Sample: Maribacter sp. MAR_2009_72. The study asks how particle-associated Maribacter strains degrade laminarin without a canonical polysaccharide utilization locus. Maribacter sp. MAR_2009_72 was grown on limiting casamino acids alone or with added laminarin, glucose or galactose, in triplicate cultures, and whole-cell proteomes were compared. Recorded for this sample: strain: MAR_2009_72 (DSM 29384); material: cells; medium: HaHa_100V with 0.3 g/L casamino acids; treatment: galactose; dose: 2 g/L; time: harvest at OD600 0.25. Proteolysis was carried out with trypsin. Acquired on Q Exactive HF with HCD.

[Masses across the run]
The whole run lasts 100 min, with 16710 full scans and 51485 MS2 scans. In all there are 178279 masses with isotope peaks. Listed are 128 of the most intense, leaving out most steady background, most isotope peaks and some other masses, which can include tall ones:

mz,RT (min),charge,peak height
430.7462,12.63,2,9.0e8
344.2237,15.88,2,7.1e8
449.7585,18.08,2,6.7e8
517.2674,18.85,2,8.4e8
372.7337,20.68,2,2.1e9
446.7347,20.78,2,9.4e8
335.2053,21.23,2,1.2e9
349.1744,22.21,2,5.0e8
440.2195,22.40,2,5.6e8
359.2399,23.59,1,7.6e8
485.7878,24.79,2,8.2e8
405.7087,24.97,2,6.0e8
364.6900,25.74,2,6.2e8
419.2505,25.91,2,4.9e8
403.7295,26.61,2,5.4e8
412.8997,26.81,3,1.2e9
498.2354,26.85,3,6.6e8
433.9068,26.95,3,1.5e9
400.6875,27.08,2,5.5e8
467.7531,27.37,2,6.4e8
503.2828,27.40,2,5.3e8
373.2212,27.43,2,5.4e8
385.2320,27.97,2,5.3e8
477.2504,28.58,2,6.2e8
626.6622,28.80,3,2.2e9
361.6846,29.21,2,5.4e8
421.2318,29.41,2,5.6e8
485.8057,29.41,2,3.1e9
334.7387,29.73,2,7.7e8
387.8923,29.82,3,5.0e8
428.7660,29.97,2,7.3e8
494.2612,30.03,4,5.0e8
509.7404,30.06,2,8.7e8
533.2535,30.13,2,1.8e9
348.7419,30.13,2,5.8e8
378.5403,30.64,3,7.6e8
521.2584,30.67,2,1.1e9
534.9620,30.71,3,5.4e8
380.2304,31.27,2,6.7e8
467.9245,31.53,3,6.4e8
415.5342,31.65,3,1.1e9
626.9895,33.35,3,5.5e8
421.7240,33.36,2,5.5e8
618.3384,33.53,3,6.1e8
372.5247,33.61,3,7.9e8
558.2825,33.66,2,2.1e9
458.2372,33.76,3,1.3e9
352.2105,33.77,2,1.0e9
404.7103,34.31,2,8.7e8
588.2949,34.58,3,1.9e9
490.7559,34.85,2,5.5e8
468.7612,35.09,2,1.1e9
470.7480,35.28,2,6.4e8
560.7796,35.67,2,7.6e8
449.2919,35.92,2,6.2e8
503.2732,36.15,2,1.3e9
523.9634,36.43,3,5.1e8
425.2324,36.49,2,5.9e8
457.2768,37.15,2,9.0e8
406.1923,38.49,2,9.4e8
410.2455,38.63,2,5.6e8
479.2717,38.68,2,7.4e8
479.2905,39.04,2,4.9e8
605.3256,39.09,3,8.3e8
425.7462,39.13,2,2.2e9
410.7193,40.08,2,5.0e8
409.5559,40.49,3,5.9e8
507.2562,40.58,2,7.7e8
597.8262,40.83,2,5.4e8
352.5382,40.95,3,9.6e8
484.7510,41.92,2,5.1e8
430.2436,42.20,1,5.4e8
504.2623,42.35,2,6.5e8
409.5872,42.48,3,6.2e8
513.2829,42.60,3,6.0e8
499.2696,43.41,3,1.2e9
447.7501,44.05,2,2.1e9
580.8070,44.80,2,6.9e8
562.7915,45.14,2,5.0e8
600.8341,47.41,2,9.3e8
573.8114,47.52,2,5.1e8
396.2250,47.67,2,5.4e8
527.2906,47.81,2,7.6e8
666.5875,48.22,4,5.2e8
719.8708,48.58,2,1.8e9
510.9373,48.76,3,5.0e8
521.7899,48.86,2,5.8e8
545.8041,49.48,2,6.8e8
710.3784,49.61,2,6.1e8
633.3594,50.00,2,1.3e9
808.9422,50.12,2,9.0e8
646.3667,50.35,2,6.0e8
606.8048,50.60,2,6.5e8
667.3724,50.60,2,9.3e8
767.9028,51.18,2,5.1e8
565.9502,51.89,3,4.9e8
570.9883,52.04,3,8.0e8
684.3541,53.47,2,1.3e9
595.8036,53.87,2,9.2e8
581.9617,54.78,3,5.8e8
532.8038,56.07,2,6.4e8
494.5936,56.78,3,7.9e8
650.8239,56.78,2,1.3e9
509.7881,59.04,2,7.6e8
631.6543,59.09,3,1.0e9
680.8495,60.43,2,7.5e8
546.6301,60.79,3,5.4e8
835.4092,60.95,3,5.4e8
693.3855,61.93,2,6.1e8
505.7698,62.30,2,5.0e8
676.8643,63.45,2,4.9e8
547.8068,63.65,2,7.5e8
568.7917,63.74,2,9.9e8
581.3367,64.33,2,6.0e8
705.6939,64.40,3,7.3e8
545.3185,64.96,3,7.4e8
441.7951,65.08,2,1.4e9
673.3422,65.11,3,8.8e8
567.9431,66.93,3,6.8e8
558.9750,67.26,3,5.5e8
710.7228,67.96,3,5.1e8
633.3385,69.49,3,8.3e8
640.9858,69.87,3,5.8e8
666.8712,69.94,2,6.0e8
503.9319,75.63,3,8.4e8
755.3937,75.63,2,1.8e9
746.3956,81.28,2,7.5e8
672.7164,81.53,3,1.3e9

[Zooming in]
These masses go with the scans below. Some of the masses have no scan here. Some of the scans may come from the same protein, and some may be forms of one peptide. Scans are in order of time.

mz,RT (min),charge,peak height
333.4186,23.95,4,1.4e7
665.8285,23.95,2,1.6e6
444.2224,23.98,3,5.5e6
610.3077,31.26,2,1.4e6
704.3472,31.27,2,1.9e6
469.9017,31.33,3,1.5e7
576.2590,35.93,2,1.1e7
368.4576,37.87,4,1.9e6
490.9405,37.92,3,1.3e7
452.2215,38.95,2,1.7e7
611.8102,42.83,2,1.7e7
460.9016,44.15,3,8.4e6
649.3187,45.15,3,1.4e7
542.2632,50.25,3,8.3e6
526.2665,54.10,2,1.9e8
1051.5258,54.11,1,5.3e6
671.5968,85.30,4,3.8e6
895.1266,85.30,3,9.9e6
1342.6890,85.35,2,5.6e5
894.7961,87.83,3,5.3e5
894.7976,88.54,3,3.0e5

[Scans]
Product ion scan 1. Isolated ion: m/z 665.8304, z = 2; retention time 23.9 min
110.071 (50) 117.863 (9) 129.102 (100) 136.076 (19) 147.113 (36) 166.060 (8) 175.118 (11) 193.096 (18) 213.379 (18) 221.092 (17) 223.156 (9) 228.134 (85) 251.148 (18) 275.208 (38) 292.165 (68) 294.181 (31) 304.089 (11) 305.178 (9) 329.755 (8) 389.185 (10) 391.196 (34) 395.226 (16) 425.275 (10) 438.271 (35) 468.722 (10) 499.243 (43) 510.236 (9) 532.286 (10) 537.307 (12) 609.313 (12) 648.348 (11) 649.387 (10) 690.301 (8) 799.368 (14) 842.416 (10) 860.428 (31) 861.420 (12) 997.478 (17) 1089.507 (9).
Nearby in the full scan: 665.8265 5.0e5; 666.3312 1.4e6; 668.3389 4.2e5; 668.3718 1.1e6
Interpreted peaks: 147.113 [y1], 294.181 [y2], 395.226 [y3], 532.286 [y4], 860.428 [y7], 997.478 [y8], 499.243 [y8++], 221.092 [b2], 799.368 [b7], 468.722 [b8++], 129.102 [y1-H2O], 842.416 [y7-H2O], 510.236 [b9-H2O++], 193.096 [a2], 110.071 [immonium H], 136.076 [immonium Y]
Interpretation: GYIHDNVHTFK
How sure: 99%

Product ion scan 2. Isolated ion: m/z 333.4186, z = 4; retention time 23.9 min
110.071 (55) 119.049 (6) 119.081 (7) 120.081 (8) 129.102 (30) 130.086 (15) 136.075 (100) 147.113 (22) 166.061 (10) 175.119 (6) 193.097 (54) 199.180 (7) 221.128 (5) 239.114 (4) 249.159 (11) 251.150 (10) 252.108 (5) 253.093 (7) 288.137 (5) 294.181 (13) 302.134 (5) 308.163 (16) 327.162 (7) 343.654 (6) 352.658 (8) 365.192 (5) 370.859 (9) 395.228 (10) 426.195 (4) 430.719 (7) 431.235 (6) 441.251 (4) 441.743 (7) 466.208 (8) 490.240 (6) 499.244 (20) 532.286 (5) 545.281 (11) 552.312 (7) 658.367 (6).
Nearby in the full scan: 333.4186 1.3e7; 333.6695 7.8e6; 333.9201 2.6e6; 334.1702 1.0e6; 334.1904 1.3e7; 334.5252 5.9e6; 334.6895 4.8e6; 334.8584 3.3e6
The same neutral mass as scan 1, in a different charge state and at about the same time. Recurring here: scan 1's y1, y2, y3, y4 and y8++.
Interpreted peaks: 147.113 [y1], 294.181 [y2], 395.228 [y3], 532.286 [y4], 430.719 [y7++], 499.244 [y8++], 370.859 [y9+++], 129.102 [y1-H2O], 130.086 [y1-NH3], 490.240 [y8-H2O++], 193.097 [a2], 239.114 [HT internal], 251.150 [IH internal], 253.093 [HD internal], 110.071 [immonium H], 120.081 [immonium F], 136.075 [immonium Y]
Interpretation: GYIHDNVHTFK
How sure: 99%

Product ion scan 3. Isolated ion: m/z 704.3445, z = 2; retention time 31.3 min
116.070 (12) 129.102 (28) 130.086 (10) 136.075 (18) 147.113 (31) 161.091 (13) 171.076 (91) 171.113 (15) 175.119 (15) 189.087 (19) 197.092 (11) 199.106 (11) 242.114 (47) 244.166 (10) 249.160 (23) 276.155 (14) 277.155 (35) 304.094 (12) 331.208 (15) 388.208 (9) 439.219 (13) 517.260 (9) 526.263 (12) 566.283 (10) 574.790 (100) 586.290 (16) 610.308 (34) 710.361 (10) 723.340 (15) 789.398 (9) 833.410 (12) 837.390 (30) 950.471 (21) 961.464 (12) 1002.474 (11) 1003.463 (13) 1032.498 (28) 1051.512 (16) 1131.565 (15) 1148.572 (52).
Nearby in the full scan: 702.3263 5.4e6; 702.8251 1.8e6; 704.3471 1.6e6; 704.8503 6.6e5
Interpreted peaks: 147.113 [y1], 276.155 [y2], 439.219 [y3], 586.290 [y4], 723.340 [y5], 837.390 [y6], 950.471 [y7], 1051.512 [y8], 526.263 [y8++], 1148.572 [y9], 574.790 [y9++], 610.308 [y10++], 189.087 [b2], 129.102 [y1-H2O], 130.086 [y1-NH3], 517.260 [y8-H2O++], 171.076 [b2-H2O], 242.114 [b3-H2O], 161.091 [a2], 171.113 [PT-CO internal], 199.106 [PT internal], 710.361 [PTINHF internal], 136.075 [immonium Y]
Interpretation: STAPTINHFYEK
How sure: 90%
Protein: Phosphohydrolase (CJ263_07265, A0A223V416, Maribacter cobaltidurans)

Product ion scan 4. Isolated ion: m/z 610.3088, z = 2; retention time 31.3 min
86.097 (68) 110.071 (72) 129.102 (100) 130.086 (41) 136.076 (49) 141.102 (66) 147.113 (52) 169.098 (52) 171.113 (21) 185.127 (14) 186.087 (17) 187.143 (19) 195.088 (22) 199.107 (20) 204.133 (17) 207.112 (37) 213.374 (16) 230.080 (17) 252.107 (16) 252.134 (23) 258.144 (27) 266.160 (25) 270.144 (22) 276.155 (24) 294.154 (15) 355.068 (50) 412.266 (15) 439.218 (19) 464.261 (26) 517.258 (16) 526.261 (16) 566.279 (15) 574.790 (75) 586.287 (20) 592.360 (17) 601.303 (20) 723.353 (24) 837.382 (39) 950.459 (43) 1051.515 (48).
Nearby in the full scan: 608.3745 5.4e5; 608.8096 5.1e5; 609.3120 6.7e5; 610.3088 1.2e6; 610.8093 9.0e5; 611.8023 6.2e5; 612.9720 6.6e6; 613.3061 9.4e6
Compared with scan 3, the neutral mass is about 188.07 Da lighter. Shared peaks include scan 3's y3, y4, y5, y6, y7, y8, y8++ and y9++.
Interpreted peaks: 147.113 [y1], 276.155 [y2], 439.218 [y3], 586.287 [y4], 723.353 [y5], 837.382 [y6], 950.459 [y7], 1051.515 [y8], 526.261 [y8++], 574.790 [y9++], 169.098 [b2], 270.144 [b3], 129.102 [y1-H2O], 130.086 [y1-NH3], 258.144 [y2-H2O], 517.258 [y8-H2O++], 566.279 [y9-NH3++], 252.134 [b3-H2O], 141.102 [a2], 601.303 [prec-H2O++], 171.113 [PT-CO internal], 199.107 [PT internal], 252.107 [NH internal], 86.097 [immonium L/I], 110.071 [immonium H], 136.076 [immonium Y]
Interpretation: APTINHFYEK
How sure: 70%
Next best: APTLNHFYEK (prob. 30%)
The I/L forms fit the peaks equally well.
Protein: Phosphohydrolase (CJ263_07265, A0A223V416, Maribacter cobaltidurans)

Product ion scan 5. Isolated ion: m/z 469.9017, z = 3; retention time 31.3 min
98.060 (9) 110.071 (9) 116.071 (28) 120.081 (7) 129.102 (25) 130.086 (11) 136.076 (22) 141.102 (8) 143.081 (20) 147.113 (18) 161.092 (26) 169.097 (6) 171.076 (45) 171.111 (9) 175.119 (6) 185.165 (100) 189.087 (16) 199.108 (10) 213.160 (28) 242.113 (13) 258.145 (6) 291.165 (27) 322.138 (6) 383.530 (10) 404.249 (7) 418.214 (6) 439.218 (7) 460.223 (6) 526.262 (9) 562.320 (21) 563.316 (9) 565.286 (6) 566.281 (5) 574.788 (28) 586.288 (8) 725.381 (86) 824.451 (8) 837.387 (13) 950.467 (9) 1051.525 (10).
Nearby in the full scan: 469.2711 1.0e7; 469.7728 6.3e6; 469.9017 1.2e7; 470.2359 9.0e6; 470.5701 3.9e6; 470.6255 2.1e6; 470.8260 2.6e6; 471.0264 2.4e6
Same neutral mass as scan 3, at another charge and at about the same time. Recurring here: scan 3's y1, y3, y4, y6, y7, y8, y8++ and y9++.
Interpreted peaks: 147.113 [y1], 439.218 [y3], 586.288 [y4], 837.387 [y6], 950.467 [y7], 1051.525 [y8], 526.262 [y8++], 574.788 [y9++], 383.530 [y9+++], 189.087 [b2], 129.102 [y1-H2O], 130.086 [y1-NH3], 258.145 [y2-H2O], 566.281 [y9-NH3++], 171.076 [b2-H2O], 242.113 [b3-H2O], 161.092 [a2], 110.071 [immonium H], 120.081 [immonium F], 136.076 [immonium Y]
Interpretation: STAPTINHFYEK
How sure: 99%
Protein: Phosphohydrolase (CJ263_07265, A0A223V416, Maribacter cobaltidurans)

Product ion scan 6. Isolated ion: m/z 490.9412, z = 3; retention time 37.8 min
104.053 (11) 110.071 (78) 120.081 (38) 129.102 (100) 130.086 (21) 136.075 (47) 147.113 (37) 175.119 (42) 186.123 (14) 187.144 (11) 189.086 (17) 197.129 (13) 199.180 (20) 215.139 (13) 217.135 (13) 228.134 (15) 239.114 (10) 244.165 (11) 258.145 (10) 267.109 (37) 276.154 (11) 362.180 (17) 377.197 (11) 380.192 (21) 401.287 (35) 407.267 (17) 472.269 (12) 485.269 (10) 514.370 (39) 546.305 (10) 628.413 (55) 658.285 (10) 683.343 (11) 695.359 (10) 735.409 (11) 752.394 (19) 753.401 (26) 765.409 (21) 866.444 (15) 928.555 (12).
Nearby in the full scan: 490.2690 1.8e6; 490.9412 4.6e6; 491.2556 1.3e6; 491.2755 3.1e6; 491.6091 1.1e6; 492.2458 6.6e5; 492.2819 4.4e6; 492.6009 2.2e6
Interpreted peaks: 175.119 [y1], 401.287 [y3], 514.370 [y4], 628.413 [y5], 407.267 [y7++], 928.555 [y8], 267.109 [b2], 380.192 [b3], 658.285 [b5], 362.180 [b3-H2O], 239.114 [a2], 485.269 [prec-NH3+++], 186.123 [GK internal], 228.134 [NI internal], 110.071 [immonium H], 136.075 [immonium Y]
Interpretation: HEIYN(+0.98)GKNILLR
How sure: 99%
Protein: Glutamate dehydrogenase (SAMN05192545_3652, A0ABY0UYU2, Maribacter dokdonensis)

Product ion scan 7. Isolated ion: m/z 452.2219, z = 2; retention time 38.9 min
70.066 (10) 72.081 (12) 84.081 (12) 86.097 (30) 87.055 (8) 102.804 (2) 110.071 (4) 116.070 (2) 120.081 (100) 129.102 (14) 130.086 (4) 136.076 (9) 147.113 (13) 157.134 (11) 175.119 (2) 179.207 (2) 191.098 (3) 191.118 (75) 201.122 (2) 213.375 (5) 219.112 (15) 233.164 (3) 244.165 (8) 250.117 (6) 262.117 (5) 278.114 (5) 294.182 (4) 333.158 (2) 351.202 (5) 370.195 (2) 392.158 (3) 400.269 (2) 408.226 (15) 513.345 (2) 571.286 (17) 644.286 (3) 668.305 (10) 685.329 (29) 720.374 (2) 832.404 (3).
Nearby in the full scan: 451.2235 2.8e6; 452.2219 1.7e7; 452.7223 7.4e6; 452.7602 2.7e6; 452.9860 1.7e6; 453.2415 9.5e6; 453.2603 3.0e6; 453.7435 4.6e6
Interpreted peaks: 147.113 [y1], 294.182 [y2], 351.202 [y3], 408.226 [y4], 571.286 [y5], 685.329 [y6], 832.404 [y7], 219.112 [b2], 333.158 [b3], 129.102 [y1-H2O], 130.086 [y1-NH3], 668.305 [y6-NH3], 191.118 [a2], 250.117 [NY-CO internal], 262.117 [FN internal], 278.114 [NY internal], 392.158 [NYGG internal], 84.081 [immonium K-NH3], 87.055 [immonium N], 120.081 [immonium F], 136.076 [immonium Y]
Interpretation: AFNYGGFK
How sure: 99%
Protein: Phosphohydrolase (CJ263_07265, A0A223V416, Maribacter cobaltidurans)

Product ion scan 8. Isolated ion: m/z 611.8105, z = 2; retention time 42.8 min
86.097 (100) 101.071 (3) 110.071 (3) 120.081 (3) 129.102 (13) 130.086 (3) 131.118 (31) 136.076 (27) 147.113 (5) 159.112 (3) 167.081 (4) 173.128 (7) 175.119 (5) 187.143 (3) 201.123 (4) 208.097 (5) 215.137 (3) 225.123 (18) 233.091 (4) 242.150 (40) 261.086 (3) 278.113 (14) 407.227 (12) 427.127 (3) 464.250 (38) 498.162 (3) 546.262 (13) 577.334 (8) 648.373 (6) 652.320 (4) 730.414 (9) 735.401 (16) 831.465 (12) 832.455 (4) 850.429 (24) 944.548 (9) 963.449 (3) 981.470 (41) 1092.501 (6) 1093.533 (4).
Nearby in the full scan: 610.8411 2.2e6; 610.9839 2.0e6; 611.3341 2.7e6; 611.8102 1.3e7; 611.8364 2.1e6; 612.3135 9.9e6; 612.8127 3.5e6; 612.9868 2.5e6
Interpreted peaks: 147.113 [y1], 407.227 [y3], 464.250 [y4], 577.334 [y5], 648.373 [y6], 735.401 [y7], 850.429 [y8], 981.470 [y9], 242.150 [b2], 129.102 [y1-H2O], 130.086 [y1-NH3], 1092.501 [y10-NH3], 546.262 [y10-H2O++], 225.123 [b2-NH3], 86.097 [immonium L/I], 101.071 [immonium Q], 136.076 [immonium Y]
Interpretation: IQMN(+0.98)SAIGPYK
How sure: 99%
Protein: Glutamate dehydrogenase (SAMN05192545_3652, A0ABY0UYU2, Maribacter dokdonensis)

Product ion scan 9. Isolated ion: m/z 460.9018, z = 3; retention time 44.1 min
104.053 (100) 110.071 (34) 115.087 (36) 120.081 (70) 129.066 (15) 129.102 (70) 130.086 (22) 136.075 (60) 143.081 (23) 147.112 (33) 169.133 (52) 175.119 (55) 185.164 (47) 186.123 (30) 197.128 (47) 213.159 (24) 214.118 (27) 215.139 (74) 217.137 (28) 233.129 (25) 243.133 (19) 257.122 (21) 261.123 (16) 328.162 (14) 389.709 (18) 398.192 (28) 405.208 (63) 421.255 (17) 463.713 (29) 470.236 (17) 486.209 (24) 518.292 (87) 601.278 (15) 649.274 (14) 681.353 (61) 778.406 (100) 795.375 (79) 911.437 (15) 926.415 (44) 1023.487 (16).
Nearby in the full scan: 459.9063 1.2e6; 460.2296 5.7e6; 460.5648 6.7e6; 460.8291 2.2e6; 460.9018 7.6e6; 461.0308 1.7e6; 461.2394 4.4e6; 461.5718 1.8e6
Interpreted peaks: 147.112 [y1], 795.375 [y7], 398.192 [y7++], 926.415 [y8], 463.713 [y8++], 243.133 [b2], 129.102 [y1-H2O], 130.086 [y1-NH3], 215.139 [a2], 104.053 [immonium M], 110.071 [immonium H], 136.075 [immonium Y]
Interpretation: EIVLMGGYHAYK
How sure: 90%

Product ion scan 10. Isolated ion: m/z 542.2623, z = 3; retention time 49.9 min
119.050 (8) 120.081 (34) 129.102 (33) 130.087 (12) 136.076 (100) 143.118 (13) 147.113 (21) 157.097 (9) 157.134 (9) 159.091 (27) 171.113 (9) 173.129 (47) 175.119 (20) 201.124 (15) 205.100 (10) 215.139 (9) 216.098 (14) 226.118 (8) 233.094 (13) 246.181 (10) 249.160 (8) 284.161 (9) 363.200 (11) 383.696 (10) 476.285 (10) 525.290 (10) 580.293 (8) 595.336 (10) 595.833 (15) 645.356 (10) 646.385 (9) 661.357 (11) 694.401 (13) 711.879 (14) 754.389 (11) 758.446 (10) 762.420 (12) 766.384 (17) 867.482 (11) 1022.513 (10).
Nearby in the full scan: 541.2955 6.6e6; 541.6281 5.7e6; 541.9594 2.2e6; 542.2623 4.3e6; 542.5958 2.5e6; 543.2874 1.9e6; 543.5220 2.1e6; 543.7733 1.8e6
Interpreted peaks: 147.113 [y1], 246.181 [y2], 1022.513 [y10], 580.293 [y11++], 129.102 [y1-H2O], 130.087 [y1-NH3], 120.081 [immonium F], 136.076 [immonium Y]
Interpretation: YDSVHGAFDGTVEVK with an M+1 precursor
How sure: 80%

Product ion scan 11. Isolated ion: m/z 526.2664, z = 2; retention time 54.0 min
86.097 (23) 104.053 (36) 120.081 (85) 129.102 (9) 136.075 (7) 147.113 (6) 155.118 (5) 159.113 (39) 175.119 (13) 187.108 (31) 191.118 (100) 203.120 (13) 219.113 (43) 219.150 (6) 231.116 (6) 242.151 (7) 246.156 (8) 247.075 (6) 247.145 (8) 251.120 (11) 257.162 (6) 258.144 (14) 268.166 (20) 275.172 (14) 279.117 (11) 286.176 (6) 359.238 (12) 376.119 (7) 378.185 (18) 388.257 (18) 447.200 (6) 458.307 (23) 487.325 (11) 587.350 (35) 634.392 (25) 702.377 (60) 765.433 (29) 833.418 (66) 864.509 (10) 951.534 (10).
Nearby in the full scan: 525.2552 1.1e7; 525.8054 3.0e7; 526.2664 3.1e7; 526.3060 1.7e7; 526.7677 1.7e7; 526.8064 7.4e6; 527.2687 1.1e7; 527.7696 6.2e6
Interpreted peaks: 175.119 [y1], 246.156 [y2], 359.238 [y3], 458.307 [y4], 587.350 [y5], 702.377 [y6], 833.418 [y7], 219.113 [b2], 191.118 [a2], 247.075 [MD internal], 251.120 [FM-CO internal], 279.117 [FM internal], 376.119 [MDE internal], 86.097 [immonium L/I], 104.053 [immonium M], 120.081 [immonium F]
Interpretation: AFMDEVIAR
How sure: 99%
Protein: Glutamate dehydrogenase (SAMN05192545_3652, A0ABY0UYU2, Maribacter dokdonensis)
Further peaks fit a co-eluting peptide: VSVMFVIQK, charge 2, m/z 525.81; its peaks: 147.113 [y1], 187.108 [b2], 275.172 [y2], 286.176 [b3], 388.257 [y3], 487.325 [y4], 634.392 [y5], 765.433 [y6], 951.534 [y8]

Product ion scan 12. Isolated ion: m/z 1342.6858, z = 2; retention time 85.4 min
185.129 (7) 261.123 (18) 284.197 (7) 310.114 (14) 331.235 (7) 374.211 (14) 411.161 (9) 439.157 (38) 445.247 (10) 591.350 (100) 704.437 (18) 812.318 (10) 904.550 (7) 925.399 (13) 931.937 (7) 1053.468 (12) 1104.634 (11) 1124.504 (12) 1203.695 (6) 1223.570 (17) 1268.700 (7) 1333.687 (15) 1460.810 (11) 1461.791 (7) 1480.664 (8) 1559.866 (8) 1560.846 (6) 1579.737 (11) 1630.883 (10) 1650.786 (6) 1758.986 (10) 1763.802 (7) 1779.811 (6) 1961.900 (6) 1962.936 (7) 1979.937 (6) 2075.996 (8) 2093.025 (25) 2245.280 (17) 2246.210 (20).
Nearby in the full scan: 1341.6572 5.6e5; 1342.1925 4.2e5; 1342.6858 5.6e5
Interpreted peaks: 331.235 [y3], 591.350 [y5], 704.437 [y6], 904.550 [y8], 1104.634 [y10], 1203.695 [y11], 1460.810 [y13], 1559.866 [y14], 1630.883 [y15], 1758.986 [y16], 310.114 [b3], 439.157 [b4], 812.318 [b7], 925.399 [b8], 1053.468 [b9], 1124.504 [b10], 1223.570 [b11], 1480.664 [b13], 1579.737 [b14], 1650.786 [b15], 1779.811 [b16], 1979.937 [b18], 2093.025 [b19], 931.937 [b17-H2O++], 1961.900 [b18-H2O], 1962.936 [b18-NH3], 2075.996 [b19-NH3], 411.161 [a4], 1333.687 [prec-NH3++], 185.129 [IA internal], 261.123 [PY internal], 445.247 [PYIA internal]
Interpretation: N(+0.98)GHEPEFIQAVQEVAETVIPYIAK with an M+1 precursor
How sure: 90%
Protein: Glutamate dehydrogenase (SAMN05192545_3652, A0ABY0UYU2, Maribacter dokdonensis)

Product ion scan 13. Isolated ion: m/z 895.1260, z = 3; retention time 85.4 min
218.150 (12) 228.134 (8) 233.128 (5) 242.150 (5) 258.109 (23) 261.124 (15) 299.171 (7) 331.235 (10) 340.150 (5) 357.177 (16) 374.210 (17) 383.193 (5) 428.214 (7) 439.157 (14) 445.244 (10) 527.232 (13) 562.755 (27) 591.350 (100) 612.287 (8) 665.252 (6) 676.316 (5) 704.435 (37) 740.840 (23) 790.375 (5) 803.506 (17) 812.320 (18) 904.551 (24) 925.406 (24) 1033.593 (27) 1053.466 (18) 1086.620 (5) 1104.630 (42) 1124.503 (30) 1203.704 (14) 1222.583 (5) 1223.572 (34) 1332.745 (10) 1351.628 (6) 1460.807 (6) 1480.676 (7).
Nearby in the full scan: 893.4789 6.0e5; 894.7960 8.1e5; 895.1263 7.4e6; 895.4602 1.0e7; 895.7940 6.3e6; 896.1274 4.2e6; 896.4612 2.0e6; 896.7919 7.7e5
Interpreted peaks: 218.150 [y2], 331.235 [y3], 591.350 [y5], 704.435 [y6], 803.506 [y7], 904.551 [y8], 1033.593 [y9], 1104.630 [y10], 1203.704 [y11], 1332.745 [y12], 1460.807 [y13], 439.157 [b4], 665.252 [b6], 812.320 [b7], 925.406 [b8], 1053.466 [b9], 527.232 [b9++], 1124.503 [b10], 562.755 [b10++], 1223.572 [b11], 612.287 [b11++], 1351.628 [b12], 676.316 [b12++], 1480.676 [b13], 740.840 [b13++], 790.375 [b14++], 1086.620 [y10-H2O], 228.134 [VQ internal], 233.128 [PY-CO internal], 242.150 [IQ internal], 258.109 [QE internal], 261.124 [PY internal], 299.171 [QAV internal], 357.177 [VQE internal], 374.210 [IPY internal], 428.214 [AVQE internal], 445.244 [PYIA internal]
Interpretation: N(+0.98)GHEPEFIQAVQEVAETVIPYIAK
How sure: 95%
Protein: Glutamate dehydrogenase (SAMN05192545_3652, A0ABY0UYU2, Maribacter dokdonensis)

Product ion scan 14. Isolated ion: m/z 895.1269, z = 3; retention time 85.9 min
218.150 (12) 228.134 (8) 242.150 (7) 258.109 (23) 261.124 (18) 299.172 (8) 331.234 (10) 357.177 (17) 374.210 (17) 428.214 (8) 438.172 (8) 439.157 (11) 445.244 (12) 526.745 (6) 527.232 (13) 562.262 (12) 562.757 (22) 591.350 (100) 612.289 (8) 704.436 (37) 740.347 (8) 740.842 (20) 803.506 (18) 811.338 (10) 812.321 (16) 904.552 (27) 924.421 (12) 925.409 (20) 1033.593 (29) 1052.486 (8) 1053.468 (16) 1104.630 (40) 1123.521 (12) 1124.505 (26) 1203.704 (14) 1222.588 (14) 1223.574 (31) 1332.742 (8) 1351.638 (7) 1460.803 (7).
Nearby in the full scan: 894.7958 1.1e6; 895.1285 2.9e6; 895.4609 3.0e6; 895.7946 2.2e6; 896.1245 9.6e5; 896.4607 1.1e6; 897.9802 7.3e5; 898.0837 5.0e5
The same precursor as scan 13. Recurring here: that scan's y6, y7, y8, y9, y10, y11, y12 and y13.
Interpreted peaks: 218.150 [y2], 331.234 [y3], 591.350 [y5], 704.436 [y6], 803.506 [y7], 904.552 [y8], 1033.593 [y9], 1104.630 [y10], 1203.704 [y11], 1332.742 [y12], 1460.803 [y13], 439.157 [b4], 812.321 [b7], 925.409 [b8], 1053.468 [b9], 527.232 [b9++], 1124.505 [b10], 562.757 [b10++], 1223.574 [b11], 612.289 [b11++], 1351.638 [b12], 740.842 [b13++], 228.134 [VQ internal], 242.150 [IQ internal], 258.109 [QE internal], 261.124 [PY internal], 299.172 [QAV internal], 357.177 [VQE internal], 374.210 [IPY internal], 428.214 [AVQE internal], 445.244 [PYIA internal]
Interpretation: N(+0.98)GHEPEFIQAVQEVAETVIPYIAK
How sure: 85%
Protein: Glutamate dehydrogenase (SAMN05192545_3652, A0ABY0UYU2, Maribacter dokdonensis)

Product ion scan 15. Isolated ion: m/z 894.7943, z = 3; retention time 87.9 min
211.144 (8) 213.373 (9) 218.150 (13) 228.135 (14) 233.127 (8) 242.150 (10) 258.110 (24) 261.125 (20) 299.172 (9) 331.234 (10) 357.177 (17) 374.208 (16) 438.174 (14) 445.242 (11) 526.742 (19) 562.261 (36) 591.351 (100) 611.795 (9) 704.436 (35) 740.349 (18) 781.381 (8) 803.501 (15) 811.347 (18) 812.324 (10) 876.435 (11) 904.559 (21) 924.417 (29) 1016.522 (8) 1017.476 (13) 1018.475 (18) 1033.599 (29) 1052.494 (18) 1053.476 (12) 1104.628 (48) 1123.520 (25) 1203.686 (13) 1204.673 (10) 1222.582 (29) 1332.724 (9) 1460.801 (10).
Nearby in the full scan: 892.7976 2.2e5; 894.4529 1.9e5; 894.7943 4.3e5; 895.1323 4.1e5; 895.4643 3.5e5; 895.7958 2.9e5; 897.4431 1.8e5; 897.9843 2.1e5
Against scan 13, the neutral mass is about 1.00 Da lighter. The peaks in common include scan 13's y6, y7, y8, y9, y10, y11, y12 and y13. Shifted by that mass, divided by the ion's charge: that scan's b4 to 438.174, b8 to 924.417, b9 to 1052.494, b9++ to 526.742, b10 to 1123.520.
Interpreted peaks: 218.150 [y2], 331.234 [y3], 591.351 [y5], 704.436 [y6], 803.501 [y7], 904.559 [y8], 1033.599 [y9], 1104.628 [y10], 1203.686 [y11], 1332.724 [y12], 1460.801 [y13], 438.174 [b4], 811.347 [b7], 924.417 [b8], 1052.494 [b9], 526.742 [b9++], 1123.520 [b10], 562.261 [b10++], 1222.582 [b11], 611.795 [b11++], 740.349 [b13++], 781.381 [b14-NH3++], 211.144 [IP internal], 228.135 [VQ internal], 233.127 [PY-CO internal], 242.150 [IQ internal], 258.110 [QE internal], 261.125 [PY internal], 299.172 [QAV internal], 357.177 [VQE internal], 374.208 [IPY internal], 445.242 [PYIA internal]
Interpretation: NGHEPEFIQAVQEVAETVIPYIAK
How sure: 99%
Protein: Glutamate dehydrogenase (SAMN05192545_3652, A0ABY0UYU2, Maribacter dokdonensis)

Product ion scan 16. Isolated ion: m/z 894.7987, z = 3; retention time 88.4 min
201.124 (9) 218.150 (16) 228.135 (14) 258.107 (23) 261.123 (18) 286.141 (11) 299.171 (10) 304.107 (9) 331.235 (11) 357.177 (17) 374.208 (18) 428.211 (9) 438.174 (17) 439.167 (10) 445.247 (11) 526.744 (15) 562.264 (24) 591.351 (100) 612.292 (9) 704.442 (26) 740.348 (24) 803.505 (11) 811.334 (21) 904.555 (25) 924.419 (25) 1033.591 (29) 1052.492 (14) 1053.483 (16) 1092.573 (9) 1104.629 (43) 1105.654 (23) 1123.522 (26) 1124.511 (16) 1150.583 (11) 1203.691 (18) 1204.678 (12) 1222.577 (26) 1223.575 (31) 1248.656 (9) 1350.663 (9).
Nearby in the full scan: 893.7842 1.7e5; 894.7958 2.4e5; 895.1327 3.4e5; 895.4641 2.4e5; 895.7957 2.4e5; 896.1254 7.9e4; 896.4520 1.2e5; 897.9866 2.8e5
The same precursor as scan 15. The peaks in common include that scan's y3, y5, y6, y7, y8, y9, y10 and y11.
Interpreted peaks: 218.150 [y2], 331.235 [y3], 591.351 [y5], 704.442 [y6], 803.505 [y7], 904.555 [y8], 1033.591 [y9], 1104.629 [y10], 1203.691 [y11], 438.174 [b4], 811.334 [b7], 924.419 [b8], 1052.492 [b9], 526.744 [b9++], 1123.522 [b10], 562.264 [b10++], 1222.577 [b11], 1350.663 [b12], 740.348 [b13++], 201.124 [y2-NH3], 228.135 [VQ internal], 258.107 [QE internal], 261.123 [PY internal], 299.171 [QAV internal], 357.177 [VQE internal], 374.208 [IPY internal], 445.247 [PYIA internal], 1223.575 [b11 M+1]
Interpretation: NGHEPEFIQAVQEVAETVIPYIAK
How sure: 99%
Protein: Glutamate dehydrogenase (SAMN05192545_3652, A0ABY0UYU2, Maribacter dokdonensis)

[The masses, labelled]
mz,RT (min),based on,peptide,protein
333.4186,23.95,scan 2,GYIHDNVHTFK,-
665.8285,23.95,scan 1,GYIHDNVHTFK,-
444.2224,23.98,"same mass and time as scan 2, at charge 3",GYIHDNVHTFK,-
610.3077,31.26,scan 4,APTINHFYEK (I or L uncertain),Phosphohydrolase (A0A223V416)
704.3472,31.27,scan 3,STAPTINHFYEK,Phosphohydrolase (A0A223V416)
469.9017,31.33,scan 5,STAPTINHFYEK,Phosphohydrolase (A0A223V416)
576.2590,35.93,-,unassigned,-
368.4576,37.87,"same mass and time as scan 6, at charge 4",HEIYN(+0.98)GKNILLR,Glutamate dehydrogenase (A0ABY0UYU2)
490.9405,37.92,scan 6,HEIYN(+0.98)GKNILLR,Glutamate dehydrogenase (A0ABY0UYU2)
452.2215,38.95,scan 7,AFNYGGFK,Phosphohydrolase (A0A223V416)
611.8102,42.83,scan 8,IQMN(+0.98)SAIGPYK,Glutamate dehydrogenase (A0ABY0UYU2)
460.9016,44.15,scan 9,EIVLMGGYHAYK,-
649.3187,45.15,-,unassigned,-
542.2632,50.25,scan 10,YDSVHGAFDGTVEVK with an M+1 precursor (uncertain),-
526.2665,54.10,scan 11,AFMDEVIAR,Glutamate dehydrogenase (A0ABY0UYU2)
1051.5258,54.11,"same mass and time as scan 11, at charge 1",AFMDEVIAR,Glutamate dehydrogenase (A0ABY0UYU2)
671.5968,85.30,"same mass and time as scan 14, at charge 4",N(+0.98)GHEPEFIQAVQEVAETVIPYIAK,Glutamate dehydrogenase (A0ABY0UYU2)
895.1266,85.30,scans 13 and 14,N(+0.98)GHEPEFIQAVQEVAETVIPYIAK,Glutamate dehydrogenase (A0ABY0UYU2)
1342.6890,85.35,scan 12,N(+0.98)GHEPEFIQAVQEVAETVIPYIAK with an M+1 precursor,Glutamate dehydrogenase (A0ABY0UYU2)
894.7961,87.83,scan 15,NGHEPEFIQAVQEVAETVIPYIAK,Glutamate dehydrogenase (A0ABY0UYU2)
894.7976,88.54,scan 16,NGHEPEFIQAVQEVAETVIPYIAK,Glutamate dehydrogenase (A0ABY0UYU2)

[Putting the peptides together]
- Scans 3, 4, 5 and 7: 3 peptides of Phosphohydrolase (CJ263_07265, A0A223V416, Maribacter cobaltidurans). These scans cover residues 140-147 and 170-181 of its 225 residues.
- Scans 6, 8, 11, 12, 13, 14, 15 and 16: 4 peptides of Glutamate dehydrogenase (SAMN05192545_3652, A0ABY0UYU2, Maribacter dokdonensis). These scans cover residues 7-51 and 80-90 of its 447 residues.